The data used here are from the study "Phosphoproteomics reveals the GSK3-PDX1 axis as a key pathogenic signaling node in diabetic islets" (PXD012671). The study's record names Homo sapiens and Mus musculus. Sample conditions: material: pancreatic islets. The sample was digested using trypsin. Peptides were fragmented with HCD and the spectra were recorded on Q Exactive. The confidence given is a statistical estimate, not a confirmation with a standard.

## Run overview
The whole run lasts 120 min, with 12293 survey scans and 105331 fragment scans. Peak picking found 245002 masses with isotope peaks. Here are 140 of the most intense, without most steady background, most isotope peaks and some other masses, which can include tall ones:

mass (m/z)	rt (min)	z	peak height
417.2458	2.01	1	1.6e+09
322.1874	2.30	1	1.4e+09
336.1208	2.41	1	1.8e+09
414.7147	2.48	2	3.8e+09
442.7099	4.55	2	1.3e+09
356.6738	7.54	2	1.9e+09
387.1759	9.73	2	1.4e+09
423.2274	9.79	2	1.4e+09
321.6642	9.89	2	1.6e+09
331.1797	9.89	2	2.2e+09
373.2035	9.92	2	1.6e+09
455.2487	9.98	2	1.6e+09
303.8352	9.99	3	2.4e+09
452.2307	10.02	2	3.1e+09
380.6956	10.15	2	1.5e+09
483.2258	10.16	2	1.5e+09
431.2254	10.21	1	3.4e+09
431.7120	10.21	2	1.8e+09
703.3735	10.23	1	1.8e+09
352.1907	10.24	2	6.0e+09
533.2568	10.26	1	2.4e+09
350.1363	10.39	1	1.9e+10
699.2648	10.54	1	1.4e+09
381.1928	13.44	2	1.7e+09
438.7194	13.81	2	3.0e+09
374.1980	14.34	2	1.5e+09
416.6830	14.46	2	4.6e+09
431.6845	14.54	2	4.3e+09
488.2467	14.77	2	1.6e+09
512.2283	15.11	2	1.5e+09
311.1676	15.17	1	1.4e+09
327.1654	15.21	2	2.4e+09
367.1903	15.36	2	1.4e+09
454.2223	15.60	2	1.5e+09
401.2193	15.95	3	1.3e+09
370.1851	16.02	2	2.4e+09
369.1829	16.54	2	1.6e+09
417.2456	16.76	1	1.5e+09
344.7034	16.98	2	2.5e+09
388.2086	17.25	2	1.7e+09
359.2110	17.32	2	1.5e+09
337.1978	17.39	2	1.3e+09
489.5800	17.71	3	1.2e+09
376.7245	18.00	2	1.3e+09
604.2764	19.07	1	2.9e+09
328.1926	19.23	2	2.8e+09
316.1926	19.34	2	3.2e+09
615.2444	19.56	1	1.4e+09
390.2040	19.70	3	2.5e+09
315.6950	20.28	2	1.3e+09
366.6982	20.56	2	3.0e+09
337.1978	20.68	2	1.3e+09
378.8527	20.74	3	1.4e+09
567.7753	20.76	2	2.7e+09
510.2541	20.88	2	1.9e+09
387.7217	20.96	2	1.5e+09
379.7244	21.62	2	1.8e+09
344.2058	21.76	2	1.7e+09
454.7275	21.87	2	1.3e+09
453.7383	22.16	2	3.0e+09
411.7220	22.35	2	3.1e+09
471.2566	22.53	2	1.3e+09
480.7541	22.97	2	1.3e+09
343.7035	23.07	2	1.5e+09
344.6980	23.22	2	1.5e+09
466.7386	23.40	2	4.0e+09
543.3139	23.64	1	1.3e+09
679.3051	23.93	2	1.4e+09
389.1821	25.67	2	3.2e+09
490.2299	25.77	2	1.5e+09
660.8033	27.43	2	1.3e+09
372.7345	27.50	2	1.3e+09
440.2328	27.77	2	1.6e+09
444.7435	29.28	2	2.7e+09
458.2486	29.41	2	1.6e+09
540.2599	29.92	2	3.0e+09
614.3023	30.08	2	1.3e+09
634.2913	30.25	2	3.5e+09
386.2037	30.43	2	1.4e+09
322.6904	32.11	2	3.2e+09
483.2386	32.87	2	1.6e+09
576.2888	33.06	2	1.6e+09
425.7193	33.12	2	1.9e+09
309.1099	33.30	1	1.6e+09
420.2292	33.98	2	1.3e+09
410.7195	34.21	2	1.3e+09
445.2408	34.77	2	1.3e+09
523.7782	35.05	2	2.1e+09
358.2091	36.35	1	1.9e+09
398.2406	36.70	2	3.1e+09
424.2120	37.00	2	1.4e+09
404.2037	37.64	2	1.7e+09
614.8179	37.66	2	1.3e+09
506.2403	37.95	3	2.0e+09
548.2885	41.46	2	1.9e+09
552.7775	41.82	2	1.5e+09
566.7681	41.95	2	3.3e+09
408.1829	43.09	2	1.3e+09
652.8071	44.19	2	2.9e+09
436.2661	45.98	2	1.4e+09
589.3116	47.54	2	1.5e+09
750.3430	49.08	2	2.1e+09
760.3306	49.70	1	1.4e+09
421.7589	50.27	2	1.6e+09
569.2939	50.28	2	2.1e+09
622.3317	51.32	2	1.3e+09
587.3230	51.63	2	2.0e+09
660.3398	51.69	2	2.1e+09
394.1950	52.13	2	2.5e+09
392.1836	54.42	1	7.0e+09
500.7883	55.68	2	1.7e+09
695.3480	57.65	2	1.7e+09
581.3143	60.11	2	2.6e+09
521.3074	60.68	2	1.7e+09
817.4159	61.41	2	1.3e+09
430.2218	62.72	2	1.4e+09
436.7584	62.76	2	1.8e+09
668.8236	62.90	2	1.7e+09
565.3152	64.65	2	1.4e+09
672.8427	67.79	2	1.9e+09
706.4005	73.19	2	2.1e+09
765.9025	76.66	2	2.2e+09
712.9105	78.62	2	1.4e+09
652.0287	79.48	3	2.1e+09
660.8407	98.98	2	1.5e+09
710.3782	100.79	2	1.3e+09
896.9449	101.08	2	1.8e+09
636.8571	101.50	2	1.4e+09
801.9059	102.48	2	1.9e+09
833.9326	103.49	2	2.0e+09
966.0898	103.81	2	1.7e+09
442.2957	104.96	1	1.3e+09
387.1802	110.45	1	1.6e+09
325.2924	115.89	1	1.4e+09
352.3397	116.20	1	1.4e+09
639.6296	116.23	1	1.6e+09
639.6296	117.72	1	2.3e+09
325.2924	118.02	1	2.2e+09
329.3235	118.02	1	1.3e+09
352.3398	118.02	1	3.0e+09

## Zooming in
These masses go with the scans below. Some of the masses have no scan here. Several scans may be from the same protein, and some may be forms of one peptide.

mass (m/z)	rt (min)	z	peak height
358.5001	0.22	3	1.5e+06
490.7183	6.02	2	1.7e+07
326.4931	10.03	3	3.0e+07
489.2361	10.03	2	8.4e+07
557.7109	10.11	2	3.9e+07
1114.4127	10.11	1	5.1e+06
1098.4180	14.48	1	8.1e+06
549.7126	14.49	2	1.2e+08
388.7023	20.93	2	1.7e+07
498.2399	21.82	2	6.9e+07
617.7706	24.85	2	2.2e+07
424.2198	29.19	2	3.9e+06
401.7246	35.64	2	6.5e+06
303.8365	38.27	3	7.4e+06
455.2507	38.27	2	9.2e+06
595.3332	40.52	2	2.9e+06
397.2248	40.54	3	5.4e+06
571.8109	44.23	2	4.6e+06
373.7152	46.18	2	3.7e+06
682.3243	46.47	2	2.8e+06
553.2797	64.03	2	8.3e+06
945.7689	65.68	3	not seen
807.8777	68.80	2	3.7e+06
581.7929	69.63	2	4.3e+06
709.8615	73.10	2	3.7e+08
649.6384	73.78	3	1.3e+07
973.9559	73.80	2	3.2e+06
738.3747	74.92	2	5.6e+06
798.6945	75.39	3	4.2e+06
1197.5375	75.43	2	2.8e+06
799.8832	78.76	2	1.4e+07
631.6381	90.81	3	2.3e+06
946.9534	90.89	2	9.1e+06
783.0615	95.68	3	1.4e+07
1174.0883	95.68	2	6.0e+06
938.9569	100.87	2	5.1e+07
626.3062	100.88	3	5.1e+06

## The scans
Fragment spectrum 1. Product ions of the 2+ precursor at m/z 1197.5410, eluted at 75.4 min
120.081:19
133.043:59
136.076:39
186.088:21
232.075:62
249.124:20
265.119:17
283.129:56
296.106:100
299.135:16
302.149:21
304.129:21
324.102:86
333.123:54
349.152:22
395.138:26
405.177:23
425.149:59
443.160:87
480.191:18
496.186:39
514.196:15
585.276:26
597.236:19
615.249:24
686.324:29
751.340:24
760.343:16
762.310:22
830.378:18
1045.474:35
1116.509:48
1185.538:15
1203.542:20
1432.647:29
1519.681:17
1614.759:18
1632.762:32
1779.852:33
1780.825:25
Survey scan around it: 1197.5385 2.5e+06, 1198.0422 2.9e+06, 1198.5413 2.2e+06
Rank 1: GQYVHTGSSGAASTQSLFTAC[+57.0215]YT
Confidence: secure, 99%
Explained peaks:
120.081:19 = immonium F
133.043:59 = immonium C(cam)
136.076:39 = immonium Y
186.088:21 = b2
232.075:62 = internal-AC[+57.0215]
249.124:20 = internal-FT
265.119:17 = y2-H2O
283.129:56 = y2
296.106:100 = internal-C[+57.0215]Y-CO
299.135:16 = n/a
302.149:21 = n/a
304.129:21 = n/a
324.102:86 = internal-C[+57.0215]Y
333.123:54 = internal-TAC[+57.0215]
349.152:22 = b3
395.138:26 = internal-AC[+57.0215]Y
405.177:23 = n/a
425.149:59 = y3-H2O
443.160:87 = y3
480.191:18 = internal-FTAC[+57.0215]
496.186:39 = y4-H2O
514.196:15 = y4
585.276:26 = b5
597.236:19 = y5-H2O
615.249:24 = y5
686.324:29 = b6
751.340:24 = b16-H2O 2+
760.343:16 = b16 2+
762.310:22 = y6
830.378:18 = b8
1045.474:35 = b11
1116.509:48 = b12
1185.538:15 = b13-H2O
1203.542:20 = b13
1432.647:29 = b15
1519.681:17 = b16
1614.759:18 = b17-H2O
1632.762:32 = b17
1779.852:33 = n/a
1780.825:25 = n/a

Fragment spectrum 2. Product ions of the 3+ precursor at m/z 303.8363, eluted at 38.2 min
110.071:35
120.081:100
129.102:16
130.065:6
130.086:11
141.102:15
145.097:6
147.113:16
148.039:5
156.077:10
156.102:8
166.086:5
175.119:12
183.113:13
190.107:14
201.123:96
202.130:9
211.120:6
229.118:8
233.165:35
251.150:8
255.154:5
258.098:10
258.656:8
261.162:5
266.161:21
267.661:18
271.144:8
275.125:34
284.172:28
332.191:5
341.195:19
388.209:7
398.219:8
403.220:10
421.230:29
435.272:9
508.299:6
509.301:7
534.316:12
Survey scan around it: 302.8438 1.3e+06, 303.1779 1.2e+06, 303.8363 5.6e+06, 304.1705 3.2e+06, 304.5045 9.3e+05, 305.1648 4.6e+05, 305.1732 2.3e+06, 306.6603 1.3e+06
Rank 1: DLFLHHK
Confidence: secure, 99%
Explained peaks:
110.071:35 = immonium H
120.081:100 = immonium F
129.102:16 = y1-H2O
130.065:6 = n/a
130.086:11 = y1-NH3
141.102:15 = n/a
145.097:6 = n/a
147.113:16 = y1
148.039:5 = n/a
156.077:10 = n/a
156.102:8 = n/a
166.086:5 = n/a
175.119:12 = n/a
183.113:13 = n/a
190.107:14 = n/a
201.123:96 = a2
202.130:9 = n/a
211.120:6 = y3 2+
229.118:8 = b2
233.165:35 = n/a
251.150:8 = internal-LH
255.154:5 = n/a
258.098:10 = n/a
258.656:8 = n/a
261.162:5 = n/a
266.161:21 = y2-H2O
267.661:18 = y4 2+
271.144:8 = n/a
275.125:34 = internal-HH
284.172:28 = y2
332.191:5 = n/a
341.195:19 = y5 2+
388.209:7 = internal-LHH
398.219:8 = internal-FLH
403.220:10 = y3-H2O
421.230:29 = y3
435.272:9 = n/a
508.299:6 = n/a
509.301:7 = n/a
534.316:12 = y4

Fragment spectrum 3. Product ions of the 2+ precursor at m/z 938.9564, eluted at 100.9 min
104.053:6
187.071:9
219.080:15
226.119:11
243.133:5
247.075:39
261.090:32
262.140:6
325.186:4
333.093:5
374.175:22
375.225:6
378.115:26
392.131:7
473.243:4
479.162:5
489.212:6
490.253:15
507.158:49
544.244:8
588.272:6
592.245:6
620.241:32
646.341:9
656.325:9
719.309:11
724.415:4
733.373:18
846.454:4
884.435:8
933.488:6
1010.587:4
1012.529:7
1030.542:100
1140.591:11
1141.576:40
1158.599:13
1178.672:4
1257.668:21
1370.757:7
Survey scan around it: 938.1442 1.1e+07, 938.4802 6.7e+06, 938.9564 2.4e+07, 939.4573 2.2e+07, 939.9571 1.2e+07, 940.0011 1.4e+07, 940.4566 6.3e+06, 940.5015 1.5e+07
Rank 1: DMMELVQPSISGVDLDK
Confidence: secure, 99%
Explained peaks:
104.053:6 = immonium M
187.071:9 = n/a
219.080:15 = a2
226.119:11 = internal-QP
243.133:5 = internal-EL
247.075:39 = b2
261.090:32 = internal-ME
262.140:6 = y2
325.186:4 = internal-VQP
333.093:5 = n/a
374.175:22 = internal-MEL
375.225:6 = y3
378.115:26 = b3
392.131:7 = internal-MME
473.243:4 = internal-MELV
479.162:5 = a4
489.212:6 = n/a
490.253:15 = y4
507.158:49 = b4
544.244:8 = n/a
588.272:6 = n/a
592.245:6 = a5
620.241:32 = b5
646.341:9 = y6
656.325:9 = n/a
719.309:11 = b6
724.415:4 = n/a
733.373:18 = y7
846.454:4 = y8
884.435:8 = n/a
933.488:6 = y9
1010.587:4 = n/a
1012.529:7 = y10-H2O
1030.542:100 = y10
1140.591:11 = y11-H2O
1141.576:40 = y11-NH3
1158.599:13 = y11
1178.672:4 = n/a
1257.668:21 = y12
1370.757:7 = y13

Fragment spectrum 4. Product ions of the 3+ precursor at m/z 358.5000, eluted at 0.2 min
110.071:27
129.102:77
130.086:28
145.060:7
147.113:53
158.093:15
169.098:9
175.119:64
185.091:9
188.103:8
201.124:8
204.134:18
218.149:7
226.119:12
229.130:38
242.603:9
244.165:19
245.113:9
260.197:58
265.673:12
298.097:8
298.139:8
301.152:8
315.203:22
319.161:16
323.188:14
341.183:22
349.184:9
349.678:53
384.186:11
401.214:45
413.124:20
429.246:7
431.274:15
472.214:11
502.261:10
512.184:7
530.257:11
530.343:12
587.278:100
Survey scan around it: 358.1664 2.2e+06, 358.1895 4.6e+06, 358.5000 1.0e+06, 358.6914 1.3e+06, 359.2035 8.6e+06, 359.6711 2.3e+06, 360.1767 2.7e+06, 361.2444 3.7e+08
Rank 1: HC[+57.0215]DVNKDGK with an M+1 precursor
Confidence: secure, 99%
Explained peaks:
110.071:27 = immonium H
129.102:77 = y1-H2O
130.086:28 = y1-NH3
145.060:7 = n/a
147.113:53 = y1
158.093:15 = n/a
169.098:9 = n/a
175.119:64 = n/a
185.091:9 = n/a
188.103:8 = n/a
201.124:8 = n/a
204.134:18 = y2
218.149:7 = n/a
226.119:12 = n/a
229.130:38 = n/a
242.603:9 = n/a
244.165:19 = n/a
245.113:9 = n/a
260.197:58 = n/a
265.673:12 = n/a
298.097:8 = b2
298.139:8 = n/a
301.152:8 = y3-H2O
315.203:22 = n/a
319.161:16 = y3
323.188:14 = n/a
341.183:22 = n/a
349.184:9 = n/a
349.678:53 = n/a
384.186:11 = n/a
401.214:45 = n/a
413.124:20 = b3
429.246:7 = y4-H2O
431.274:15 = n/a
472.214:11 = n/a
502.261:10 = n/a
512.184:7 = n/a
530.257:11 = n/a
530.343:12 = n/a
587.278:100 = n/a

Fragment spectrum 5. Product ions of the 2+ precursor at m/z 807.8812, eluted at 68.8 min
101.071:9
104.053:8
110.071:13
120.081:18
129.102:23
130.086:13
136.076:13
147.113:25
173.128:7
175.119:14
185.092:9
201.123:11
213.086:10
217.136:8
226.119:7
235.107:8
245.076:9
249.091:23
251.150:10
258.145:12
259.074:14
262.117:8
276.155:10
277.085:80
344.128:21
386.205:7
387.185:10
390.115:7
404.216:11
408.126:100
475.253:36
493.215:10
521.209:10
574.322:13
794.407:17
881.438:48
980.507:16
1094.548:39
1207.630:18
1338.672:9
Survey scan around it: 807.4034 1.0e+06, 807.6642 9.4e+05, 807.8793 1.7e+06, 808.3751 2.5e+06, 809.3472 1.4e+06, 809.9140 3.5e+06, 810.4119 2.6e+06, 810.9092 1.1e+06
Rank 1: M[+15.9949]EMINVSGYVAQEK
Confidence: secure, 99%
Explained peaks:
101.071:9 = immonium Q
104.053:8 = immonium M
110.071:13 = n/a
120.081:18 = n/a
129.102:23 = y1-H2O
130.086:13 = y1-NH3
136.076:13 = immonium Y
147.113:25 = y1
173.128:7 = n/a
175.119:14 = n/a
185.092:9 = n/a
201.123:11 = n/a
213.086:10 = b2-CH4SO
217.136:8 = n/a
226.119:7 = n/a
235.107:8 = n/a
245.076:9 = n/a
249.091:23 = a2
251.150:10 = n/a
258.145:12 = y2-H2O
259.074:14 = b2-H2O
262.117:8 = n/a
276.155:10 = y2
277.085:80 = b2
344.128:21 = b3-CH4SO
386.205:7 = y3-H2O
387.185:10 = y3-NH3
390.115:7 = b3-H2O
404.216:11 = y3
408.126:100 = b3
475.253:36 = y4
493.215:10 = a4
521.209:10 = b4
574.322:13 = y5
794.407:17 = y7
881.438:48 = y8
980.507:16 = y9
1094.548:39 = y10
1207.630:18 = y11
1338.672:9 = y12

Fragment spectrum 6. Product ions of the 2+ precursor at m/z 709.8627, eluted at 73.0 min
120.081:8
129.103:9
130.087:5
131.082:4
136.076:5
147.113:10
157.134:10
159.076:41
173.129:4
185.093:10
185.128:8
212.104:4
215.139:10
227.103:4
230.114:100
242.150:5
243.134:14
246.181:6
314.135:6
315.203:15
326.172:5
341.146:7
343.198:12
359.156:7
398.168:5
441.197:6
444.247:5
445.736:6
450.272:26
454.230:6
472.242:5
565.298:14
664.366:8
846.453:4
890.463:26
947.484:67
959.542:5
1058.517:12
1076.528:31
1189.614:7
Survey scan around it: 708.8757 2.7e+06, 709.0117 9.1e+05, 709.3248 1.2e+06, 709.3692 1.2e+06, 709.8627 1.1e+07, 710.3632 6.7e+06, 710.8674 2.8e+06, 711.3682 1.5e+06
Rank 1: TGALEGPEVDGFVK
Confidence: secure, 99%
Explained peaks:
120.081:8 = immonium F
129.103:9 = y1-H2O
130.087:5 = y1-NH3
131.082:4 = a2
136.076:5 = n/a
147.113:10 = y1
157.134:10 = internal-AL-CO
159.076:41 = b2
173.129:4 = n/a
185.093:10 = n/a
185.128:8 = internal-AL
212.104:4 = b3-H2O
215.139:10 = internal-LE-CO
227.103:4 = internal-PE
230.114:100 = b3
242.150:5 = internal-GAL
243.134:14 = internal-LE
246.181:6 = y2
314.135:6 = n/a
315.203:15 = a4
326.172:5 = internal-PEV
341.146:7 = n/a
343.198:12 = b4
359.156:7 = n/a
398.168:5 = n/a
441.197:6 = internal-PEVD
444.247:5 = a5
445.736:6 = y8 2+
450.272:26 = y4
454.230:6 = b5-H2O
472.242:5 = b5
565.298:14 = y5
664.366:8 = y6
846.453:4 = n/a
890.463:26 = y8
947.484:67 = y9
959.542:5 = n/a
1058.517:12 = y10-H2O
1076.528:31 = y10
1189.614:7 = y11

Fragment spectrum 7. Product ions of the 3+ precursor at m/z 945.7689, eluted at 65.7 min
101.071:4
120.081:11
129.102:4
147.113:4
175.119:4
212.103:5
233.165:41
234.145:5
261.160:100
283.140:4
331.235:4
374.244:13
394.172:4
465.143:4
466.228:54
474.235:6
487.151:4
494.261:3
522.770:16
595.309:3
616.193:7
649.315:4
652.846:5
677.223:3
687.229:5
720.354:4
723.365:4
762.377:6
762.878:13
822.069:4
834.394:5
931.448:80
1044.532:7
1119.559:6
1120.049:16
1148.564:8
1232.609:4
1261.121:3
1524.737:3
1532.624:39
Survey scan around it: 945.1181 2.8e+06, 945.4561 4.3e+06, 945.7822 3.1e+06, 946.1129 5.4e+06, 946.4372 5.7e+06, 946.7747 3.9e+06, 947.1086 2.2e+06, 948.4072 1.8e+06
Rank 1: none found

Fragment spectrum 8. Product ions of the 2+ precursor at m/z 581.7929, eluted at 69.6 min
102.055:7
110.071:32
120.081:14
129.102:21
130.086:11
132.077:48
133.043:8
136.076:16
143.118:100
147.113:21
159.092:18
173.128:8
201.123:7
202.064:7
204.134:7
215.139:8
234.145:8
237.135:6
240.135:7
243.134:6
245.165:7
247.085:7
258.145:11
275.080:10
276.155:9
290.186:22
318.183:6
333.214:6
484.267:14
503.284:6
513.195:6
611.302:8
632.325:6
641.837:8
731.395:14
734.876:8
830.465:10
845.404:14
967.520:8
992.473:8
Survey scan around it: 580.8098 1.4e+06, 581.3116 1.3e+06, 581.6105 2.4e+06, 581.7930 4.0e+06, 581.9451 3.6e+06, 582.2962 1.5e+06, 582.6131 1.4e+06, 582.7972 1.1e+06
Rank 1: [+57.0215]-IFAYYDVSK
Confidence: probable, 85%
Explained peaks:
102.055:7 = n/a
110.071:32 = n/a
120.081:14 = immonium F
129.102:21 = y1-H2O
130.086:11 = y1-NH3
132.077:48 = n/a
133.043:8 = n/a
136.076:16 = immonium Y
143.118:100 = a1
147.113:21 = y1
159.092:18 = n/a
173.128:8 = n/a
201.123:7 = n/a
202.064:7 = n/a
204.134:7 = n/a
215.139:8 = n/a
234.145:8 = y2
237.135:6 = n/a
240.135:7 = n/a
243.134:6 = n/a
245.165:7 = n/a
247.085:7 = n/a
258.145:11 = n/a
275.080:10 = n/a
276.155:9 = n/a
290.186:22 = a2
318.183:6 = b2
333.214:6 = y3
484.267:14 = n/a
503.284:6 = n/a
513.195:6 = internal-AYYD
611.302:8 = y5
632.325:6 = n/a
641.837:8 = n/a
731.395:14 = n/a
734.876:8 = n/a
830.465:10 = n/a
845.404:14 = y7
967.520:8 = n/a
992.473:8 = y8

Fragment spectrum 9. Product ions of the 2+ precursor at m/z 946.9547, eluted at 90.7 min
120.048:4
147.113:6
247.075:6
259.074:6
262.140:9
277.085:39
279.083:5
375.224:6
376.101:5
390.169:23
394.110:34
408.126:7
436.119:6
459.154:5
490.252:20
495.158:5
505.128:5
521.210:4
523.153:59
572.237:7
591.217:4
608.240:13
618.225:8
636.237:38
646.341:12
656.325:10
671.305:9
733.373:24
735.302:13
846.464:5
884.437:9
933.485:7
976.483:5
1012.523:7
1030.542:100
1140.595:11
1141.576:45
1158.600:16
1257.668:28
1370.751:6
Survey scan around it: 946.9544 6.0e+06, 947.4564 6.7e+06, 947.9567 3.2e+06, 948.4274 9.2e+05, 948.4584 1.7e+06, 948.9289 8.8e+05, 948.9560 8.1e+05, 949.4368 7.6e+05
Against scan 3, this peptide measures about 16.00 Da heavier. The peaks in common include that scan's y6, y7, y8, y9, y10, y11, y12 and y13. Moved by the same mass: scan 3's b3 to 394.110, b4 to 523.153, b5 to 636.237, b6 to 735.302.
Rank 1: DMM[+15.9949]ELVQPSISGVDLDK
Confidence: probable, 95%
Explained peaks:
120.048:4 = n/a
147.113:6 = y1
247.075:6 = b2
259.074:6 = internal-M[+15.9949]E-H2O
262.140:9 = y2
277.085:39 = internal-M[+15.9949]E
279.083:5 = internal-MM[+15.9949]
375.224:6 = y3
376.101:5 = b3-H2O
390.169:23 = internal-M[+15.9949]EL
394.110:34 = b3
408.126:7 = internal-MM[+15.9949]E
436.119:6 = n/a
459.154:5 = b4-CH4SO
490.252:20 = y4
495.158:5 = a4
505.128:5 = n/a
521.210:4 = internal-MM[+15.9949]EL
523.153:59 = b4
572.237:7 = b5-CH4SO
591.217:4 = n/a
608.240:13 = a5
618.225:8 = b5-H2O
636.237:38 = b5
646.341:12 = y6
656.325:10 = n/a
671.305:9 = b6-CH4SO
733.373:24 = y7
735.302:13 = b6
846.464:5 = y8
884.437:9 = n/a
933.485:7 = y9
976.483:5 = n/a
1012.523:7 = y10-H2O
1030.542:100 = y10
1140.595:11 = y11-H2O
1141.576:45 = y11-NH3
1158.600:16 = y11
1257.668:28 = y12
1370.751:6 = y13

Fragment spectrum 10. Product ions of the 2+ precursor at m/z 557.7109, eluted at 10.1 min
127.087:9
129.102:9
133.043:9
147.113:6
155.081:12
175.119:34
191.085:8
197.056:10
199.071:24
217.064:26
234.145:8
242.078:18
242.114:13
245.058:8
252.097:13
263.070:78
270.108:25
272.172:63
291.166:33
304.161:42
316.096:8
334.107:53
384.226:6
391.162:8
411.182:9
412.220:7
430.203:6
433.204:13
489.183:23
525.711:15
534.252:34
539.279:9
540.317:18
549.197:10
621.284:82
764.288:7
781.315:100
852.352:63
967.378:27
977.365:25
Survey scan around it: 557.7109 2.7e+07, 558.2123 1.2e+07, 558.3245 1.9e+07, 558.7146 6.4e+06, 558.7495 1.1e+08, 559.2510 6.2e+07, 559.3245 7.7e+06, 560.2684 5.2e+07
Rank 1: M[+15.9949]DAC[+57.0215]STEER
Confidence: secure, 99%
Explained peaks:
127.087:9 = n/a
129.102:9 = n/a
133.043:9 = immonium C(cam)
147.113:6 = n/a
155.081:12 = n/a
175.119:34 = y1
191.085:8 = n/a
197.056:10 = n/a
199.071:24 = b2-CH4SO
217.064:26 = n/a
234.145:8 = n/a
242.078:18 = n/a
242.114:13 = n/a
245.058:8 = b2-H2O
252.097:13 = n/a
263.070:78 = b2
270.108:25 = b3-CH4SO
272.172:63 = n/a
291.166:33 = n/a
304.161:42 = y2
316.096:8 = b3-H2O
334.107:53 = b3
384.226:6 = n/a
391.162:8 = y6 2+
411.182:9 = n/a
412.220:7 = n/a
430.203:6 = n/a
433.204:13 = y3
489.183:23 = n/a
525.711:15 = precursor-CH4SO 2+
534.252:34 = y4
539.279:9 = n/a
540.317:18 = n/a
549.197:10 = precursor-NH3 2+
621.284:82 = y5
764.288:7 = y6-NH3
781.315:100 = y6
852.352:63 = y7
967.378:27 = y8
977.365:25 = n/a

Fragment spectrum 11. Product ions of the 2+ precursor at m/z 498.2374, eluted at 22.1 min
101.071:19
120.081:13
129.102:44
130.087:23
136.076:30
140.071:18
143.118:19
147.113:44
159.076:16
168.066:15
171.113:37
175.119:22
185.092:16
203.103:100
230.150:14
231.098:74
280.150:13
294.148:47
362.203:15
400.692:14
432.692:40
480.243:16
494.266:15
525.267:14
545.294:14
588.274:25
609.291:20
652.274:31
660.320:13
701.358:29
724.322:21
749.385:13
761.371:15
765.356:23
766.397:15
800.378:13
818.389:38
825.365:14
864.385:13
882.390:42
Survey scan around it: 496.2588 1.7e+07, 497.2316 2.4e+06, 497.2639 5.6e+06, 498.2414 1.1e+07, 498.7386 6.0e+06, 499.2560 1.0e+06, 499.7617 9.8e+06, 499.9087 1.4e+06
Rank 1: LGTDDTVM[+15.9949]K
Confidence: secure, 99%
Explained peaks:
101.071:19 = n/a
120.081:13 = n/a
129.102:44 = y1-H2O
130.087:23 = y1-NH3
136.076:30 = n/a
140.071:18 = n/a
143.118:19 = a2
147.113:44 = y1
159.076:16 = n/a
168.066:15 = n/a
171.113:37 = b2
175.119:22 = n/a
185.092:16 = n/a
203.103:100 = n/a
230.150:14 = y2-CH4SO
231.098:74 = n/a
280.150:13 = n/a
294.148:47 = y2
362.203:15 = n/a
400.692:14 = n/a
432.692:40 = y8-H2O 2+
480.243:16 = n/a
494.266:15 = y4
525.267:14 = n/a
545.294:14 = y5-CH4SO
588.274:25 = n/a
609.291:20 = y5
652.274:31 = n/a
660.320:13 = y6-CH4SO
701.358:29 = n/a
724.322:21 = y6
749.385:13 = n/a
761.371:15 = y7-CH4SO
765.356:23 = n/a
766.397:15 = n/a
800.378:13 = n/a
818.389:38 = y8-CH4SO
825.365:14 = y7
864.385:13 = y8-H2O
882.390:42 = y8

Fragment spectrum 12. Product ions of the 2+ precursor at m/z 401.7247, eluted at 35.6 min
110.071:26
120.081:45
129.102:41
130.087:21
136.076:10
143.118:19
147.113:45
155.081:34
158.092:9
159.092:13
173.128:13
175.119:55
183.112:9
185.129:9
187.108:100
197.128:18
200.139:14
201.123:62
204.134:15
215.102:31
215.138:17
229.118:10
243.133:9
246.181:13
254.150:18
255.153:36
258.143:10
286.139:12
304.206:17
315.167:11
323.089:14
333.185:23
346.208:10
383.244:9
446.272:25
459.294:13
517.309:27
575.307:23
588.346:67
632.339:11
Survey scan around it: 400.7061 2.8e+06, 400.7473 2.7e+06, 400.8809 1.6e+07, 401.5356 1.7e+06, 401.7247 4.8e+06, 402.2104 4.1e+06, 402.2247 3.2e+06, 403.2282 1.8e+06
Rank 1: DVAALASR
Confidence: secure, 98%
Explained peaks:
110.071:26 = n/a
120.081:45 = n/a
129.102:41 = n/a
130.087:21 = n/a
136.076:10 = n/a
143.118:19 = n/a
147.113:45 = n/a
155.081:34 = n/a
158.092:9 = y1-NH3
159.092:13 = n/a
173.128:13 = n/a
175.119:55 = y1
183.112:9 = n/a
185.129:9 = n/a
187.108:100 = a2
197.128:18 = n/a
200.139:14 = n/a
201.123:62 = n/a
204.134:15 = n/a
215.102:31 = b2
215.138:17 = n/a
229.118:10 = n/a
243.133:9 = n/a
246.181:13 = n/a
254.150:18 = n/a
255.153:36 = n/a
258.143:10 = a3
286.139:12 = b3
304.206:17 = n/a
315.167:11 = n/a
323.089:14 = n/a
333.185:23 = y3
346.208:10 = n/a
383.244:9 = n/a
446.272:25 = y4
459.294:13 = n/a
517.309:27 = y5
575.307:23 = n/a
588.346:67 = y6
632.339:11 = n/a

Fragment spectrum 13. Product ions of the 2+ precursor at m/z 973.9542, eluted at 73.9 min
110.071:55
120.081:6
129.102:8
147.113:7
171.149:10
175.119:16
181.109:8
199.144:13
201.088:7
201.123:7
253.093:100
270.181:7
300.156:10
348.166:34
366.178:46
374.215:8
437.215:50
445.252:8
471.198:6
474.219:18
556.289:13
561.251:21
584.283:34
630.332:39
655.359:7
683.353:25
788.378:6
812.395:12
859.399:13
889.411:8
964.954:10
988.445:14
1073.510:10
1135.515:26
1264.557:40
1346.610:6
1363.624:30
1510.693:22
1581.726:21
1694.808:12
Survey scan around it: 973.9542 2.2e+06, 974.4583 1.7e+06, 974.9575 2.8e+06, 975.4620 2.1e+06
Rank 1: HDIAFVEFENDGQAGAAR
Confidence: secure, 99%
Explained peaks:
110.071:55 = immonium H
120.081:6 = immonium F
129.102:8 = n/a
147.113:7 = n/a
171.149:10 = n/a
175.119:16 = y1
181.109:8 = n/a
199.144:13 = n/a
201.088:7 = n/a
201.123:7 = n/a
253.093:100 = b2
270.181:7 = n/a
300.156:10 = internal-DIA
348.166:34 = b3-H2O
366.178:46 = b3
374.215:8 = y4
437.215:50 = b4
445.252:8 = y5
471.198:6 = n/a
474.219:18 = n/a
556.289:13 = y6-NH3
561.251:21 = n/a
584.283:34 = b5
630.332:39 = y7
655.359:7 = a6
683.353:25 = b6
788.378:6 = n/a
812.395:12 = b7
859.399:13 = y9
889.411:8 = n/a
964.954:10 = precursor-H2O 2+
988.445:14 = y10
1073.510:10 = n/a
1135.515:26 = y11
1264.557:40 = y12
1346.610:6 = y13-NH3
1363.624:30 = y13
1510.693:22 = y14
1581.726:21 = y15
1694.808:12 = y16

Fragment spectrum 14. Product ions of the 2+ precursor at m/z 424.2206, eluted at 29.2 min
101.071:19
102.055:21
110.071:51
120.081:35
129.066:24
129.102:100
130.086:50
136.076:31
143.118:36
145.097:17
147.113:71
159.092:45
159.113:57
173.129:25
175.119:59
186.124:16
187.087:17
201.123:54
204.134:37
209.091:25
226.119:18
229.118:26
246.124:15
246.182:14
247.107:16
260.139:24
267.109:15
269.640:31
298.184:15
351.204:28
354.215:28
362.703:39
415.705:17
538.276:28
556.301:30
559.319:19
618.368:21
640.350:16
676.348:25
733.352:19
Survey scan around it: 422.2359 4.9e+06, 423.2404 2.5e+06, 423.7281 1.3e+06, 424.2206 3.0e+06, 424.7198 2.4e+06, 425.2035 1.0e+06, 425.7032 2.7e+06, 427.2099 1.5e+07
Rank 1: KD[-18.0106]GVDFGK
Confidence: favoured, 70%
Lower-ranked matches: KDGVD[-18.0106]FGK (outside chance, 15%)
Same sequence; the site is what is uncertain.
Explained peaks, taking the likeliest candidate:
101.071:19 = n/a
102.055:21 = n/a
110.071:51 = n/a
120.081:35 = immonium F
129.066:24 = n/a
129.102:100 = y1-H2O
130.086:50 = y1-NH3
136.076:31 = n/a
143.118:36 = n/a
145.097:17 = n/a
147.113:71 = y1
159.092:45 = n/a
159.113:57 = n/a
173.129:25 = n/a
175.119:59 = n/a
186.124:16 = y2-H2O
187.087:17 = n/a
201.123:54 = n/a
204.134:37 = y2
209.091:25 = b2-NH3
226.119:18 = b2
229.118:26 = n/a
246.124:15 = n/a
246.182:14 = n/a
247.107:16 = n/a
260.139:24 = n/a
267.109:15 = n/a
269.640:31 = n/a
298.184:15 = n/a
351.204:28 = y3
354.215:28 = n/a
362.703:39 = n/a
415.705:17 = precursor-NH3 2+
538.276:28 = n/a
556.301:30 = n/a
559.319:19 = n/a
618.368:21 = n/a
640.350:16 = n/a
676.348:25 = n/a
733.352:19 = n/a

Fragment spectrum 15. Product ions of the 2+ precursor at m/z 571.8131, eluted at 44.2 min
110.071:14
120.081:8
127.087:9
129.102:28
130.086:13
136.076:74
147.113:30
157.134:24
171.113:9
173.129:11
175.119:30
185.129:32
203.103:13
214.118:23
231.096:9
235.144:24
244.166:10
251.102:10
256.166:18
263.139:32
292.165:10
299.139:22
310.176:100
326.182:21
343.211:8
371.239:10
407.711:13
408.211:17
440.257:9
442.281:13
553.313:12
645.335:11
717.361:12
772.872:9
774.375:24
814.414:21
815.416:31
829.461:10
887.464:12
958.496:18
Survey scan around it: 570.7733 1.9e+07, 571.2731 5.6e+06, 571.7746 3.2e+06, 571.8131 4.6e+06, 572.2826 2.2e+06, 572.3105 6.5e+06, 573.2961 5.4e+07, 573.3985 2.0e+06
Rank 1: LAALEQNVER
Confidence: secure, 99%
Explained peaks:
110.071:14 = n/a
120.081:8 = n/a
127.087:9 = n/a
129.102:28 = n/a
130.086:13 = n/a
136.076:74 = n/a
147.113:30 = n/a
157.134:24 = a2
171.113:9 = n/a
173.129:11 = n/a
175.119:30 = y1
185.129:32 = b2
203.103:13 = n/a
214.118:23 = n/a
231.096:9 = n/a
235.144:24 = n/a
244.166:10 = n/a
251.102:10 = n/a
256.166:18 = b3
263.139:32 = n/a
292.165:10 = n/a
299.139:22 = n/a
310.176:100 = n/a
326.182:21 = n/a
343.211:8 = n/a
371.239:10 = n/a
407.711:13 = n/a
408.211:17 = n/a
440.257:9 = n/a
442.281:13 = n/a
553.313:12 = n/a
645.335:11 = y5
717.361:12 = n/a
772.872:9 = n/a
774.375:24 = y6
814.414:21 = n/a
815.416:31 = n/a
829.461:10 = n/a
887.464:12 = y7
958.496:18 = y8

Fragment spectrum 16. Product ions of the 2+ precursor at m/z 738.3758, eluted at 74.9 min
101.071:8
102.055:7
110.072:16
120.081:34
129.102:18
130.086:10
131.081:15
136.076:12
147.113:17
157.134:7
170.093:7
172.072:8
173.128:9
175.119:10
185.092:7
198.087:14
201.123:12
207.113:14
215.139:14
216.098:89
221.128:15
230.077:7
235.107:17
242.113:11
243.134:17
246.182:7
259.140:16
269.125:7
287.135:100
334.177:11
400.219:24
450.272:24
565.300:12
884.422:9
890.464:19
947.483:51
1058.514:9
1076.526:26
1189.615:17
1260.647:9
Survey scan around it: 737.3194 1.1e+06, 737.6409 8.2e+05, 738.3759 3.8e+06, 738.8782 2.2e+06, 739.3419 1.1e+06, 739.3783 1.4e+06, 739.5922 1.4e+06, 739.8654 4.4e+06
Against scan 6, this peptide measures about 57.03 Da heavier. Recurring here: scan 6's y1, y2, y4, y5, y8, y9, y10 and y11. Shifted by that mass: that scan's b2 to 216.098, b3 to 287.135, b4 to 400.219.
Rank 1: [+57.0215]-TGALEGPEVDGFVK
Confidence: favoured, 65%
Explained peaks:
101.071:8 = n/a
102.055:7 = immonium E
110.072:16 = n/a
120.081:34 = immonium F
129.102:18 = y1-H2O
130.086:10 = y1-NH3
131.081:15 = a1
136.076:12 = n/a
147.113:17 = y1
157.134:7 = n/a
170.093:7 = n/a
172.072:8 = n/a
173.128:9 = n/a
175.119:10 = n/a
185.092:7 = n/a
198.087:14 = b2-H2O
201.123:12 = n/a
207.113:14 = n/a
215.139:14 = internal-LE-CO
216.098:89 = b2
221.128:15 = n/a
230.077:7 = n/a
235.107:17 = n/a
242.113:11 = n/a
243.134:17 = internal-LE
246.182:7 = y2
259.140:16 = a3
269.125:7 = b3-H2O
287.135:100 = b3
334.177:11 = n/a
400.219:24 = b4
450.272:24 = y4
565.300:12 = y5
884.422:9 = n/a
890.464:19 = y8
947.483:51 = y9
1058.514:9 = y10-H2O
1076.526:26 = y10
1189.615:17 = y11
1260.647:9 = y12

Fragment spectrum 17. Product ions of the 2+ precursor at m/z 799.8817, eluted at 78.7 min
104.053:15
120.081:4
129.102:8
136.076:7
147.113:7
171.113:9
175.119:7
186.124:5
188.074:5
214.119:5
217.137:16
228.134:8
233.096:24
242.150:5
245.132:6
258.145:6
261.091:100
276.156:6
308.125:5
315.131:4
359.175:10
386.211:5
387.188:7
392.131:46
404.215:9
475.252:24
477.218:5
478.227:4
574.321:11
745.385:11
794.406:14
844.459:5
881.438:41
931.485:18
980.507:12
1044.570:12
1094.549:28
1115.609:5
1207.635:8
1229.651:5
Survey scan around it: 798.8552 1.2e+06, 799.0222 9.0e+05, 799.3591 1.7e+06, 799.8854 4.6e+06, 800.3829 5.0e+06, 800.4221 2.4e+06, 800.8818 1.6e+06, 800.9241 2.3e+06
Relative to scan 5, the neutral mass is about 16.00 Da lighter. Recurring here: that scan's y3, y4, y5, y7, y8, y9, y10 and y11. Moved by the same mass: scan 5's b2 to 261.091, b3 to 392.131.
Rank 1: MEMINVSGYVAQEK
Confidence: secure, 99%
Explained peaks:
104.053:15 = immonium M
120.081:4 = n/a
129.102:8 = y1-H2O
136.076:7 = immonium Y
147.113:7 = y1
171.113:9 = internal-VA
175.119:7 = n/a
186.124:5 = internal-NV-CO
188.074:5 = n/a
214.119:5 = internal-NV
217.137:16 = internal-MI-CO
228.134:8 = internal-IN
233.096:24 = a2
242.150:5 = n/a
245.132:6 = internal-MI
258.145:6 = y2-H2O
261.091:100 = b2
276.156:6 = y2
308.125:5 = internal-SGY
315.131:4 = n/a
359.175:10 = internal-MIN
386.211:5 = n/a
387.188:7 = y3-NH3
392.131:46 = b3
404.215:9 = y3
475.252:24 = y4
477.218:5 = n/a
478.227:4 = n/a
574.321:11 = y5
745.385:11 = n/a
794.406:14 = y7
844.459:5 = n/a
881.438:41 = y8
931.485:18 = n/a
980.507:12 = y9
1044.570:12 = n/a
1094.549:28 = y10
1115.609:5 = n/a
1207.635:8 = y11
1229.651:5 = n/a

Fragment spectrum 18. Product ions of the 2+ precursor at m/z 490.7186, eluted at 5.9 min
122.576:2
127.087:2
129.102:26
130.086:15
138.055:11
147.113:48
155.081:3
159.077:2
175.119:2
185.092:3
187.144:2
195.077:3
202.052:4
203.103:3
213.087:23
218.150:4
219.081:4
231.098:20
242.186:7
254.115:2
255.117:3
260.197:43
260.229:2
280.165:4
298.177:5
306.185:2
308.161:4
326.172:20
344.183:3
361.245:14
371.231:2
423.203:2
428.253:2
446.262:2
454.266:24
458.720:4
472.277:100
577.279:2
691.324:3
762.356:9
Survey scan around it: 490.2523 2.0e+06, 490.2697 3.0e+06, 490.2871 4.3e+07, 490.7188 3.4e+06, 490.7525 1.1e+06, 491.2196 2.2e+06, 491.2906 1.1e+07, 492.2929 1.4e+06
Rank 1: AM[+15.9949]ANC[+57.0215]QAAK
Confidence: secure, 99%
Explained peaks:
122.576:2 = n/a
127.087:2 = n/a
129.102:26 = y1-H2O
130.086:15 = y1-NH3
138.055:11 = n/a
147.113:48 = y1
155.081:3 = b2-CH4SO
159.077:2 = n/a
175.119:2 = n/a
185.092:3 = n/a
187.144:2 = n/a
195.077:3 = n/a
202.052:4 = n/a
203.103:3 = n/a
213.087:23 = n/a
218.150:4 = y2
219.081:4 = b2
231.098:20 = n/a
242.186:7 = n/a
254.115:2 = n/a
255.117:3 = n/a
260.197:43 = n/a
260.229:2 = n/a
280.165:4 = n/a
298.177:5 = n/a
306.185:2 = n/a
308.161:4 = n/a
326.172:20 = n/a
344.183:3 = n/a
361.245:14 = n/a
371.231:2 = n/a
423.203:2 = n/a
428.253:2 = n/a
446.262:2 = n/a
454.266:24 = n/a
458.720:4 = precursor-CH4SO 2+
472.277:100 = n/a
577.279:2 = y5
691.324:3 = y6
762.356:9 = y7

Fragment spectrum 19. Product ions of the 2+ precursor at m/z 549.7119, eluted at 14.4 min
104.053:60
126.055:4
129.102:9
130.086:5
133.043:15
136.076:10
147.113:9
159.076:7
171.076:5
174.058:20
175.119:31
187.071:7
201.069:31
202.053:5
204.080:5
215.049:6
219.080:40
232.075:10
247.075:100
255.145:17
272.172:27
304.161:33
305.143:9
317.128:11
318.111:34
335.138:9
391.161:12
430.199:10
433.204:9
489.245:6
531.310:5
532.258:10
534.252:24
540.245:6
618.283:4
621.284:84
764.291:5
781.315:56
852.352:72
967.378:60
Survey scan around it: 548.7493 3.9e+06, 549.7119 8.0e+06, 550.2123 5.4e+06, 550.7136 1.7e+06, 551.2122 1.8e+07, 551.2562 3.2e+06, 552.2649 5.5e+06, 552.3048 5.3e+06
Compared with scan 10, the neutral mass is about 16.00 Da lighter. Shared peaks include that scan's y2, y3, y4, y5, y6, y6 2+, y7 and y8. Shifted by that mass: scan 10's b2 to 247.075, b3 to 318.111.
Rank 1: MDAC[+57.0215]STEER
Confidence: secure, 99%
Explained peaks:
104.053:60 = immonium M
126.055:4 = n/a
129.102:9 = n/a
130.086:5 = n/a
133.043:15 = immonium C(cam)
136.076:10 = n/a
147.113:9 = n/a
159.076:7 = internal-DA-CO
171.076:5 = n/a
174.058:20 = n/a
175.119:31 = y1
187.071:7 = internal-DA
201.069:31 = n/a
202.053:5 = n/a
204.080:5 = internal-AC[+57.0215]-CO
215.049:6 = n/a
219.080:40 = a2
232.075:10 = internal-AC[+57.0215]
247.075:100 = b2
255.145:17 = n/a
272.172:27 = n/a
304.161:33 = y2
305.143:9 = n/a
317.128:11 = n/a
318.111:34 = b3
335.138:9 = n/a
391.161:12 = y6 2+
430.199:10 = n/a
433.204:9 = y3
489.245:6 = n/a
531.310:5 = n/a
532.258:10 = n/a
534.252:24 = y4
540.245:6 = n/a
618.283:4 = n/a
621.284:84 = y5
764.291:5 = y6-NH3
781.315:56 = y6
852.352:72 = y7
967.378:60 = y8

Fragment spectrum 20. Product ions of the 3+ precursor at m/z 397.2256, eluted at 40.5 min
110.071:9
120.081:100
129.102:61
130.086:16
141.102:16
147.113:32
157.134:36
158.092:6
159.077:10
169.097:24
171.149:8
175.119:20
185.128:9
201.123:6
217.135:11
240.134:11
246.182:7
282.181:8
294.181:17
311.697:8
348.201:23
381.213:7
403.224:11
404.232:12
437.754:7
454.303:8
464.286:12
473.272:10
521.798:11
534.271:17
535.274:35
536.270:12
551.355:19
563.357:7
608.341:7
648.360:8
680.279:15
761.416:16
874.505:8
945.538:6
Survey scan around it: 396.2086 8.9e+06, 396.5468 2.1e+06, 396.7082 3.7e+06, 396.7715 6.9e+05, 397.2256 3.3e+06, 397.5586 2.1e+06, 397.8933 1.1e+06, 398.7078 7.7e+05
Rank 1: FPALTQEQKK
Confidence: secure, 99%
Explained peaks:
110.071:9 = n/a
120.081:100 = immonium F
129.102:61 = y1-H2O
130.086:16 = y1-NH3
141.102:16 = n/a
147.113:32 = y1
157.134:36 = n/a
158.092:6 = n/a
159.077:10 = n/a
169.097:24 = n/a
171.149:8 = n/a
175.119:20 = n/a
185.128:9 = n/a
201.123:6 = n/a
217.135:11 = a2
240.134:11 = n/a
246.182:7 = n/a
282.181:8 = internal-PAL
294.181:17 = n/a
311.697:8 = n/a
348.201:23 = y9 3+
381.213:7 = y6 2+
403.224:11 = n/a
404.232:12 = n/a
437.754:7 = y7 2+
454.303:8 = n/a
464.286:12 = n/a
473.272:10 = y8 2+
521.798:11 = y9 2+
534.271:17 = n/a
535.274:35 = n/a
536.270:12 = n/a
551.355:19 = n/a
563.357:7 = n/a
608.341:7 = n/a
648.360:8 = n/a
680.279:15 = n/a
761.416:16 = y6
874.505:8 = y7
945.538:6 = y8

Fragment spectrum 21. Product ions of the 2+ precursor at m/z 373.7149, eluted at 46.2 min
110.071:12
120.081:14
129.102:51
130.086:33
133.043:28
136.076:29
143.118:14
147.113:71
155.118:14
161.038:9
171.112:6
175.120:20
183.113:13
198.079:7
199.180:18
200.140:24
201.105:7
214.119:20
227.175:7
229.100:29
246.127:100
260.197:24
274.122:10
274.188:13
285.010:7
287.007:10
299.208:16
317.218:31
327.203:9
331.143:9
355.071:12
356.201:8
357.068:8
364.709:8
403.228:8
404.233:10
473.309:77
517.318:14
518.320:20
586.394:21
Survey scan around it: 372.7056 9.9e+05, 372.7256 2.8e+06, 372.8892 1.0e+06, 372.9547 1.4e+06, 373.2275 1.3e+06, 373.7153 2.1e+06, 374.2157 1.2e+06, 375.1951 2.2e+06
Rank 1: VGGLC[+57.0215]LK
Confidence: favoured, 80%
Lower-ranked matches: C[+57.0215]GLVIGK (outside chance, 5%)
Another sequence also explains some of the peaks.
Explained peaks, taking the likeliest candidate:
110.071:12 = n/a
120.081:14 = n/a
129.102:51 = a2
130.086:33 = y1-NH3
133.043:28 = immonium C(cam)
136.076:29 = n/a
143.118:14 = n/a
147.113:71 = y1
155.118:14 = n/a
161.038:9 = n/a
171.112:6 = n/a
175.120:20 = n/a
183.113:13 = n/a
198.079:7 = n/a
199.180:18 = n/a
200.140:24 = n/a
201.105:7 = n/a
214.119:20 = b3
227.175:7 = n/a
229.100:29 = n/a
246.127:100 = n/a
260.197:24 = y2
274.122:10 = n/a
274.188:13 = n/a
285.010:7 = n/a
287.007:10 = n/a
299.208:16 = a4
317.218:31 = n/a
327.203:9 = b4
331.143:9 = internal-GLC[+57.0215]
355.071:12 = n/a
356.201:8 = n/a
357.068:8 = n/a
364.709:8 = precursor-H2O 2+
403.228:8 = n/a
404.233:10 = n/a
473.309:77 = n/a
517.318:14 = n/a
518.320:20 = n/a
586.394:21 = n/a

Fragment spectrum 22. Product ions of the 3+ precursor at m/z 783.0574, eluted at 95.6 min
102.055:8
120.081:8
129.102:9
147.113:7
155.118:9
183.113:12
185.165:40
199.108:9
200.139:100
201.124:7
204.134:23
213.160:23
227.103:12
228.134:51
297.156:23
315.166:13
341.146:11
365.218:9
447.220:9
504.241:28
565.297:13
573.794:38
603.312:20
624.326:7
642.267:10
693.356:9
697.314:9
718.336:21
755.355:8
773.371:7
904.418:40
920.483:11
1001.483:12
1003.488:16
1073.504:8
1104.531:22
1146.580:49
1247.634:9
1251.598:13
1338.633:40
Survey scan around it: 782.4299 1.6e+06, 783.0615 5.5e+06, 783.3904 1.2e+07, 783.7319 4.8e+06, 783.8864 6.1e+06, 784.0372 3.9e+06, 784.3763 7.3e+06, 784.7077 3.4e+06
Rank 1: IVSGEAESVEVTPENLQDFVGK
Confidence: probable, 90%
Explained peaks:
102.055:8 = immonium E
120.081:8 = immonium F
129.102:9 = y1-H2O
147.113:7 = y1
155.118:9 = n/a
183.113:12 = n/a
185.165:40 = a2
199.108:9 = n/a
200.139:100 = n/a
201.124:7 = n/a
204.134:23 = y2
213.160:23 = b2
227.103:12 = n/a
228.134:51 = n/a
297.156:23 = n/a
315.166:13 = n/a
341.146:11 = internal-PEN
365.218:9 = n/a
447.220:9 = n/a
504.241:28 = n/a
565.297:13 = y5
573.794:38 = y10 2+
603.312:20 = n/a
624.326:7 = n/a
642.267:10 = n/a
693.356:9 = y6
697.314:9 = internal-PENLQD
718.336:21 = n/a
755.355:8 = b8-H2O
773.371:7 = b8
904.418:40 = n/a
920.483:11 = y8
1001.483:12 = b10
1003.488:16 = n/a
1073.504:8 = n/a
1104.531:22 = n/a
1146.580:49 = y10
1247.634:9 = y11
1251.598:13 = n/a
1338.633:40 = n/a

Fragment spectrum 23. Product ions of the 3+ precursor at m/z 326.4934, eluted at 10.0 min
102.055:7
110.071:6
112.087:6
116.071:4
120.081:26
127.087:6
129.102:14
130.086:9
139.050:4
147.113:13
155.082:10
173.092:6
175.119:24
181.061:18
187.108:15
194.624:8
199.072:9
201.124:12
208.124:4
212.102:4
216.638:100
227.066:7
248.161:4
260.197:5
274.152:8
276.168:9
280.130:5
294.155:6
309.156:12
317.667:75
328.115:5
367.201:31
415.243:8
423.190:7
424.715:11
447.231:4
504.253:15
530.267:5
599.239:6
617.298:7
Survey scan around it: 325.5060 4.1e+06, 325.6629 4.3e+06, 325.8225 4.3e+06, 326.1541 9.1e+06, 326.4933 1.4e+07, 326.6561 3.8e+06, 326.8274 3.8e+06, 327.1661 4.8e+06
Rank 1: DEVSESRR
Confidence: secure, 98%
Explained peaks:
102.055:7 = immonium E
110.071:6 = n/a
112.087:6 = immonium R-NH3
116.071:4 = n/a
120.081:26 = n/a
127.087:6 = n/a
129.102:14 = n/a
130.086:9 = n/a
139.050:4 = n/a
147.113:13 = n/a
155.082:10 = n/a
173.092:6 = n/a
175.119:24 = y1
181.061:18 = n/a
187.108:15 = n/a
194.624:8 = n/a
199.072:9 = n/a
201.124:12 = n/a
208.124:4 = n/a
212.102:4 = n/a
216.638:100 = n/a
227.066:7 = b2-H2O
248.161:4 = n/a
260.197:5 = n/a
274.152:8 = y4 2+
276.168:9 = n/a
280.130:5 = n/a
294.155:6 = n/a
309.156:12 = y5-NH3 2+
317.667:75 = y5 2+
328.115:5 = n/a
367.201:31 = y6 2+
415.243:8 = n/a
423.190:7 = n/a
424.715:11 = n/a
447.231:4 = n/a
504.253:15 = n/a
530.267:5 = y4-NH3
599.239:6 = n/a
617.298:7 = y5-NH3

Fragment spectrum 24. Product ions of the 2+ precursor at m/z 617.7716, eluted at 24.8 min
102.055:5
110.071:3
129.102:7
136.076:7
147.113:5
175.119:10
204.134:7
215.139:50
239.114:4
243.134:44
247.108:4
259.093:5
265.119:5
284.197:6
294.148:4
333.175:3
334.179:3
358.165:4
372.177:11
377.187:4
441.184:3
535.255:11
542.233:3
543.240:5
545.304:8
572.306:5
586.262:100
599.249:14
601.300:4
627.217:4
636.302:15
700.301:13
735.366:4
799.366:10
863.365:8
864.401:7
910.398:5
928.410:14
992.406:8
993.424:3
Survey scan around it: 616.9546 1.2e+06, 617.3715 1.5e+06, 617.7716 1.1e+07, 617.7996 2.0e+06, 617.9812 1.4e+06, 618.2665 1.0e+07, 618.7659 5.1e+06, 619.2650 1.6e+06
Rank 1: LEEYTGTM[+15.9949]M[+15.9949]K
Confidence: secure, 99%
Explained peaks:
102.055:5 = immonium E
110.071:3 = n/a
129.102:7 = y1-H2O
136.076:7 = immonium Y
147.113:5 = y1
175.119:10 = n/a
204.134:7 = n/a
215.139:50 = a2
239.114:4 = n/a
243.134:44 = b2
247.108:4 = n/a
259.093:5 = n/a
265.119:5 = n/a
284.197:6 = n/a
294.148:4 = y2
333.175:3 = n/a
334.179:3 = n/a
358.165:4 = n/a
372.177:11 = b3
377.187:4 = y3-CH4SO
441.184:3 = y3
535.255:11 = y5-CH4SO
542.233:3 = y4
543.240:5 = n/a
545.304:8 = n/a
572.306:5 = n/a
586.262:100 = n/a
599.249:14 = y5
601.300:4 = n/a
627.217:4 = n/a
636.302:15 = y6-CH4SO
700.301:13 = y6
735.366:4 = n/a
799.366:10 = y7-CH4SO
863.365:8 = y7
864.401:7 = n/a
910.398:5 = n/a
928.410:14 = y8-CH4SO
992.406:8 = y8
993.424:3 = n/a

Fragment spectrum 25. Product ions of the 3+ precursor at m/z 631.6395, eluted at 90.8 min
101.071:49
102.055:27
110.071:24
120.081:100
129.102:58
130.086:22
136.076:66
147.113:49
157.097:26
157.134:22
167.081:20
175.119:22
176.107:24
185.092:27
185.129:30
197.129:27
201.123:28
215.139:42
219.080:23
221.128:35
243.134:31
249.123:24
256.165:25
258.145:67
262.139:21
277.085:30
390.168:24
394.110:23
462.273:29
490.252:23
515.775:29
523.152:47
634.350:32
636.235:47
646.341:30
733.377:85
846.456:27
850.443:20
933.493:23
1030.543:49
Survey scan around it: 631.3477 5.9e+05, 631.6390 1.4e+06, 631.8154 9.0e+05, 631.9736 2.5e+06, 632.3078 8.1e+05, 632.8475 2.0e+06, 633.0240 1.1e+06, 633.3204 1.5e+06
The same neutral mass as scan 9, in a different charge state and at about the same time. Shared peaks include scan 9's y1, y2, y4, y6, y7, y8, y9 and y10.
Rank 1: DMM[+15.9949]ELVQPSISGVDLDK
Confidence: favoured, 65%
Lower-ranked matches: DM[+15.9949]MELVQPSISGVDLDK (outside chance, 30%)
Same sequence; the site is what is uncertain.
Explained peaks, taking the likeliest candidate:
101.071:49 = immonium Q
102.055:27 = immonium E
110.071:24 = n/a
120.081:100 = n/a
129.102:58 = y1-H2O
130.086:22 = y1-NH3
136.076:66 = n/a
147.113:49 = y1
157.097:26 = n/a
157.134:22 = n/a
167.081:20 = n/a
175.119:22 = n/a
176.107:24 = n/a
185.092:27 = n/a
185.129:30 = n/a
197.129:27 = n/a
201.123:28 = n/a
215.139:42 = n/a
219.080:23 = a2
221.128:35 = n/a
243.134:31 = n/a
249.123:24 = n/a
256.165:25 = n/a
258.145:67 = internal-ISG
262.139:21 = y2
277.085:30 = n/a
390.168:24 = internal-M[+15.9949]EL
394.110:23 = b3
462.273:29 = n/a
490.252:23 = y4
515.775:29 = y10 2+
523.152:47 = b4
634.350:32 = n/a
636.235:47 = b5
646.341:30 = y6
733.377:85 = y7
846.456:27 = y8
850.443:20 = n/a
933.493:23 = y9
1030.543:49 = y10

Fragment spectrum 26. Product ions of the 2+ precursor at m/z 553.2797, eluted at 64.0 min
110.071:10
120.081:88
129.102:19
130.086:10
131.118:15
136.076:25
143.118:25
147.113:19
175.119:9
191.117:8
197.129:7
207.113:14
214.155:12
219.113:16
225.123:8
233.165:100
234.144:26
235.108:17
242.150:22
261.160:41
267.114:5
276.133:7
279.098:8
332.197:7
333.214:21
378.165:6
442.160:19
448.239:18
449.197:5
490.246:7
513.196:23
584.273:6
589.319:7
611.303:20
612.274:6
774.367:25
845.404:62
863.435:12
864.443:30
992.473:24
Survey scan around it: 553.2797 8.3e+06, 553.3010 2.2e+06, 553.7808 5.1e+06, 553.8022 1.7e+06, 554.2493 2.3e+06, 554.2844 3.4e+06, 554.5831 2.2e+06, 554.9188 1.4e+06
Relative to scan 8, this peptide measures about 57.03 Da lighter. Recurring here: that scan's y1, y2, y3, y5, y7 and y8. Shifted by that mass: scan 8's b2 to 261.160.
Rank 1: IFAYYDVSK
Confidence: secure, 99%
Explained peaks:
110.071:10 = n/a
120.081:88 = immonium F
129.102:19 = y1-H2O
130.086:10 = y1-NH3
131.118:15 = n/a
136.076:25 = immonium Y
143.118:25 = n/a
147.113:19 = y1
175.119:9 = n/a
191.117:8 = internal-FA-CO
197.129:7 = n/a
207.113:14 = internal-AY-CO
214.155:12 = n/a
219.113:16 = internal-FA
225.123:8 = n/a
233.165:100 = a2
234.144:26 = y2
235.108:17 = internal-AY
242.150:22 = n/a
261.160:41 = b2
267.114:5 = n/a
276.133:7 = n/a
279.098:8 = internal-YD
332.197:7 = b3
333.214:21 = y3
378.165:6 = internal-YDV
442.160:19 = internal-YYD
448.239:18 = y4
449.197:5 = n/a
490.246:7 = n/a
513.196:23 = internal-AYYD
584.273:6 = n/a
589.319:7 = n/a
611.303:20 = y5
612.274:6 = n/a
774.367:25 = y6
845.404:62 = y7
863.435:12 = n/a
864.443:30 = n/a
992.473:24 = y8

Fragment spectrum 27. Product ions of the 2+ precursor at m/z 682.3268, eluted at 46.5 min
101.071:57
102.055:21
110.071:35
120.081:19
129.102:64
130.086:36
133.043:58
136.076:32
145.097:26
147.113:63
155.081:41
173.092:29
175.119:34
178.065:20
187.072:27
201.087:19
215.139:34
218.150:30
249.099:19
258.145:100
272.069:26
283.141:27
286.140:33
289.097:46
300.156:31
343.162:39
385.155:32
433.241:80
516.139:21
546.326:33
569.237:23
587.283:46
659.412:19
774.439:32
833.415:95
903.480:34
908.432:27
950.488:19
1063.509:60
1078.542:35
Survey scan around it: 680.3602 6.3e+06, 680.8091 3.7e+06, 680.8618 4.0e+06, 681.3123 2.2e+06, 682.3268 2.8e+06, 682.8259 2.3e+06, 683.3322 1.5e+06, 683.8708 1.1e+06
Rank 1: ATQC[+57.0215]EDLLSQAK
Confidence: probable, 90%
Explained peaks:
101.071:57 = immonium Q
102.055:21 = immonium E
110.071:35 = n/a
120.081:19 = n/a
129.102:64 = y1-H2O
130.086:36 = y1-NH3
133.043:58 = immonium C(cam)
136.076:32 = n/a
145.097:26 = a2
147.113:63 = y1
155.081:41 = b2-H2O
173.092:29 = b2
175.119:34 = n/a
178.065:20 = n/a
187.072:27 = n/a
201.087:19 = n/a
215.139:34 = n/a
218.150:30 = y2
249.099:19 = n/a
258.145:100 = n/a
272.069:26 = n/a
283.141:27 = b3-H2O
286.140:33 = n/a
289.097:46 = n/a
300.156:31 = n/a
343.162:39 = n/a
385.155:32 = n/a
433.241:80 = y4
516.139:21 = n/a
546.326:33 = y5
569.237:23 = n/a
587.283:46 = y10-H2O 2+
659.412:19 = y6
774.439:32 = y7
833.415:95 = n/a
903.480:34 = y8
908.432:27 = n/a
950.488:19 = n/a
1063.509:60 = y9
1078.542:35 = n/a

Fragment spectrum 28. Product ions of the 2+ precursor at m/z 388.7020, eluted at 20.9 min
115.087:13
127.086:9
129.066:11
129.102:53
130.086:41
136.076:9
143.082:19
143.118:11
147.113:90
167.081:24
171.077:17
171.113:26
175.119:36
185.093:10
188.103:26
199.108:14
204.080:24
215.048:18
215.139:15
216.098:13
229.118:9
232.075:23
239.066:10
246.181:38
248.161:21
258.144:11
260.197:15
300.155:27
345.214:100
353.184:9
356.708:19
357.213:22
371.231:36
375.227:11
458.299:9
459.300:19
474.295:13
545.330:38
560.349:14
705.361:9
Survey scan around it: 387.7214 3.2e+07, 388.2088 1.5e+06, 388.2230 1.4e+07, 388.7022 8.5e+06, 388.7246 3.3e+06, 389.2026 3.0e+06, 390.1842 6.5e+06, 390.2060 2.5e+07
Rank 1: AC[+57.0215]AVEVK
Confidence: secure, 99%
Explained peaks:
115.087:13 = n/a
127.086:9 = n/a
129.066:11 = n/a
129.102:53 = y1-H2O
130.086:41 = y1-NH3
136.076:9 = n/a
143.082:19 = n/a
143.118:11 = n/a
147.113:90 = y1
167.081:24 = n/a
171.077:17 = n/a
171.113:26 = n/a
175.119:36 = n/a
185.093:10 = n/a
188.103:26 = n/a
199.108:14 = n/a
204.080:24 = a2
215.048:18 = n/a
215.139:15 = n/a
216.098:13 = n/a
229.118:9 = n/a
232.075:23 = b2
239.066:10 = n/a
246.181:38 = y2
248.161:21 = n/a
258.144:11 = n/a
260.197:15 = n/a
300.155:27 = internal-AVE
345.214:100 = n/a
353.184:9 = y6 2+
356.708:19 = n/a
357.213:22 = y3-H2O
371.231:36 = n/a
375.227:11 = y3
458.299:9 = n/a
459.300:19 = n/a
474.295:13 = y4
545.330:38 = y5
560.349:14 = n/a
705.361:9 = y6

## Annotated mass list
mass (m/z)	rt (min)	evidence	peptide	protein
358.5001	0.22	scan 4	HC[+57.0215]DVNKDGK with an M+1 precursor	SCGN
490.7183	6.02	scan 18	AM[+15.9949]ANC[+57.0215]QAAK	ALDOB
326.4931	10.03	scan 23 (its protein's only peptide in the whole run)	DEVSESRR	NEFL (rests on one peptide)
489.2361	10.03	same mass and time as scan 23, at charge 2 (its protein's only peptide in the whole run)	DEVSESRR	NEFL (rests on one peptide)
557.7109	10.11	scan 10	M[+15.9949]DAC[+57.0215]STEER	SCGN
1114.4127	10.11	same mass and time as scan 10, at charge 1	M[+15.9949]DAC[+57.0215]STEER	SCGN
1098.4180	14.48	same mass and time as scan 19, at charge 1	MDAC[+57.0215]STEER	SCGN
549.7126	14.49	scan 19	MDAC[+57.0215]STEER	SCGN
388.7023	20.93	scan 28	AC[+57.0215]AVEVK	NELFB
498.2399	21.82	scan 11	LGTDDTVM[+15.9949]K	SCGN
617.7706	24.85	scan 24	LEEYTGTM[+15.9949]M[+15.9949]K	SCGN
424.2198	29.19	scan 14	KD[-18.0106]GVDFGK (uncertain)	ALDOB, if the peptide is right
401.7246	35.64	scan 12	DVAALASR	BLOC1S3
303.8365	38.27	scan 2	DLFLHHK	SCGN
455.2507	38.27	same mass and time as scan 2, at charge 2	DLFLHHK	SCGN
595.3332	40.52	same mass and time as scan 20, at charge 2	FPALTQEQKK	ALDOB
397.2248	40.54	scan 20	FPALTQEQKK	ALDOB
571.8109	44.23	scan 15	LAALEQNVER	BAZ2A
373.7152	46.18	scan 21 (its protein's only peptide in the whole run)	VGGLC[+57.0215]LK (uncertain)	SDCCAG8, if the peptide is right (rests on one peptide)
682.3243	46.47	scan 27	ATQC[+57.0215]EDLLSQAK	ASAP1
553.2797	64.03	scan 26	IFAYYDVSK	SCGN
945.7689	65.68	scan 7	unknown	-
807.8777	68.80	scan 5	M[+15.9949]EMINVSGYVAQEK	LONP1
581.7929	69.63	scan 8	[+57.0215]-IFAYYDVSK	SCGN
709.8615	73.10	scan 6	TGALEGPEVDGFVK	SCGN
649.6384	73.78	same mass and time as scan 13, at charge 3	HDIAFVEFENDGQAGAAR	SNRPB2
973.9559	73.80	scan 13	HDIAFVEFENDGQAGAAR	SNRPB2
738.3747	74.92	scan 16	[+57.0215]-TGALEGPEVDGFVK (uncertain)	SCGN, if the peptide is right
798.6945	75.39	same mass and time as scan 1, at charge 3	GQYVHTGSSGAASTQSLFTAC[+57.0215]YT	ALDOB
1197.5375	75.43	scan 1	GQYVHTGSSGAASTQSLFTAC[+57.0215]YT	ALDOB
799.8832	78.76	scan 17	MEMINVSGYVAQEK	LONP1
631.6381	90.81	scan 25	DMM[+15.9949]ELVQPSISGVDLDK (site uncertain)	SCGN
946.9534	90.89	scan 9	DMM[+15.9949]ELVQPSISGVDLDK	SCGN
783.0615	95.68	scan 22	IVSGEAESVEVTPENLQDFVGK	LONP1
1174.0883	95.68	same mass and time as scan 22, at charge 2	IVSGEAESVEVTPENLQDFVGK	LONP1
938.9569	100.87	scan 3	DMMELVQPSISGVDLDK	SCGN
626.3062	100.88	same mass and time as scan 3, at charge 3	DMMELVQPSISGVDLDK	SCGN

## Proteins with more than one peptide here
- Scans 1, 18 and 20: 3 peptides of Fructose-bisphosphate aldolase B (ALDOB, P05062). These scans cover residues 5-14 and 332-363 of its 364 residues. Scan 14 may belong here too.
- Scans 2, 3, 4, 6, 8, 9, 10, 11, 19, 24, 25 and 26: 8 peptides of Secretagogin (SCGN, O76038). These scans cover residues 48-56, 136-142, 150-159, 190-198, 205-244 and 252-260 of its 276 residues. Scan 16 may belong here too.
- Scans 5, 17 and 22: 2 peptides of Lon protease homolog, mitochondrial (LONP1, P36776). These scans cover residues 653-666 and 727-748 of its 959 residues.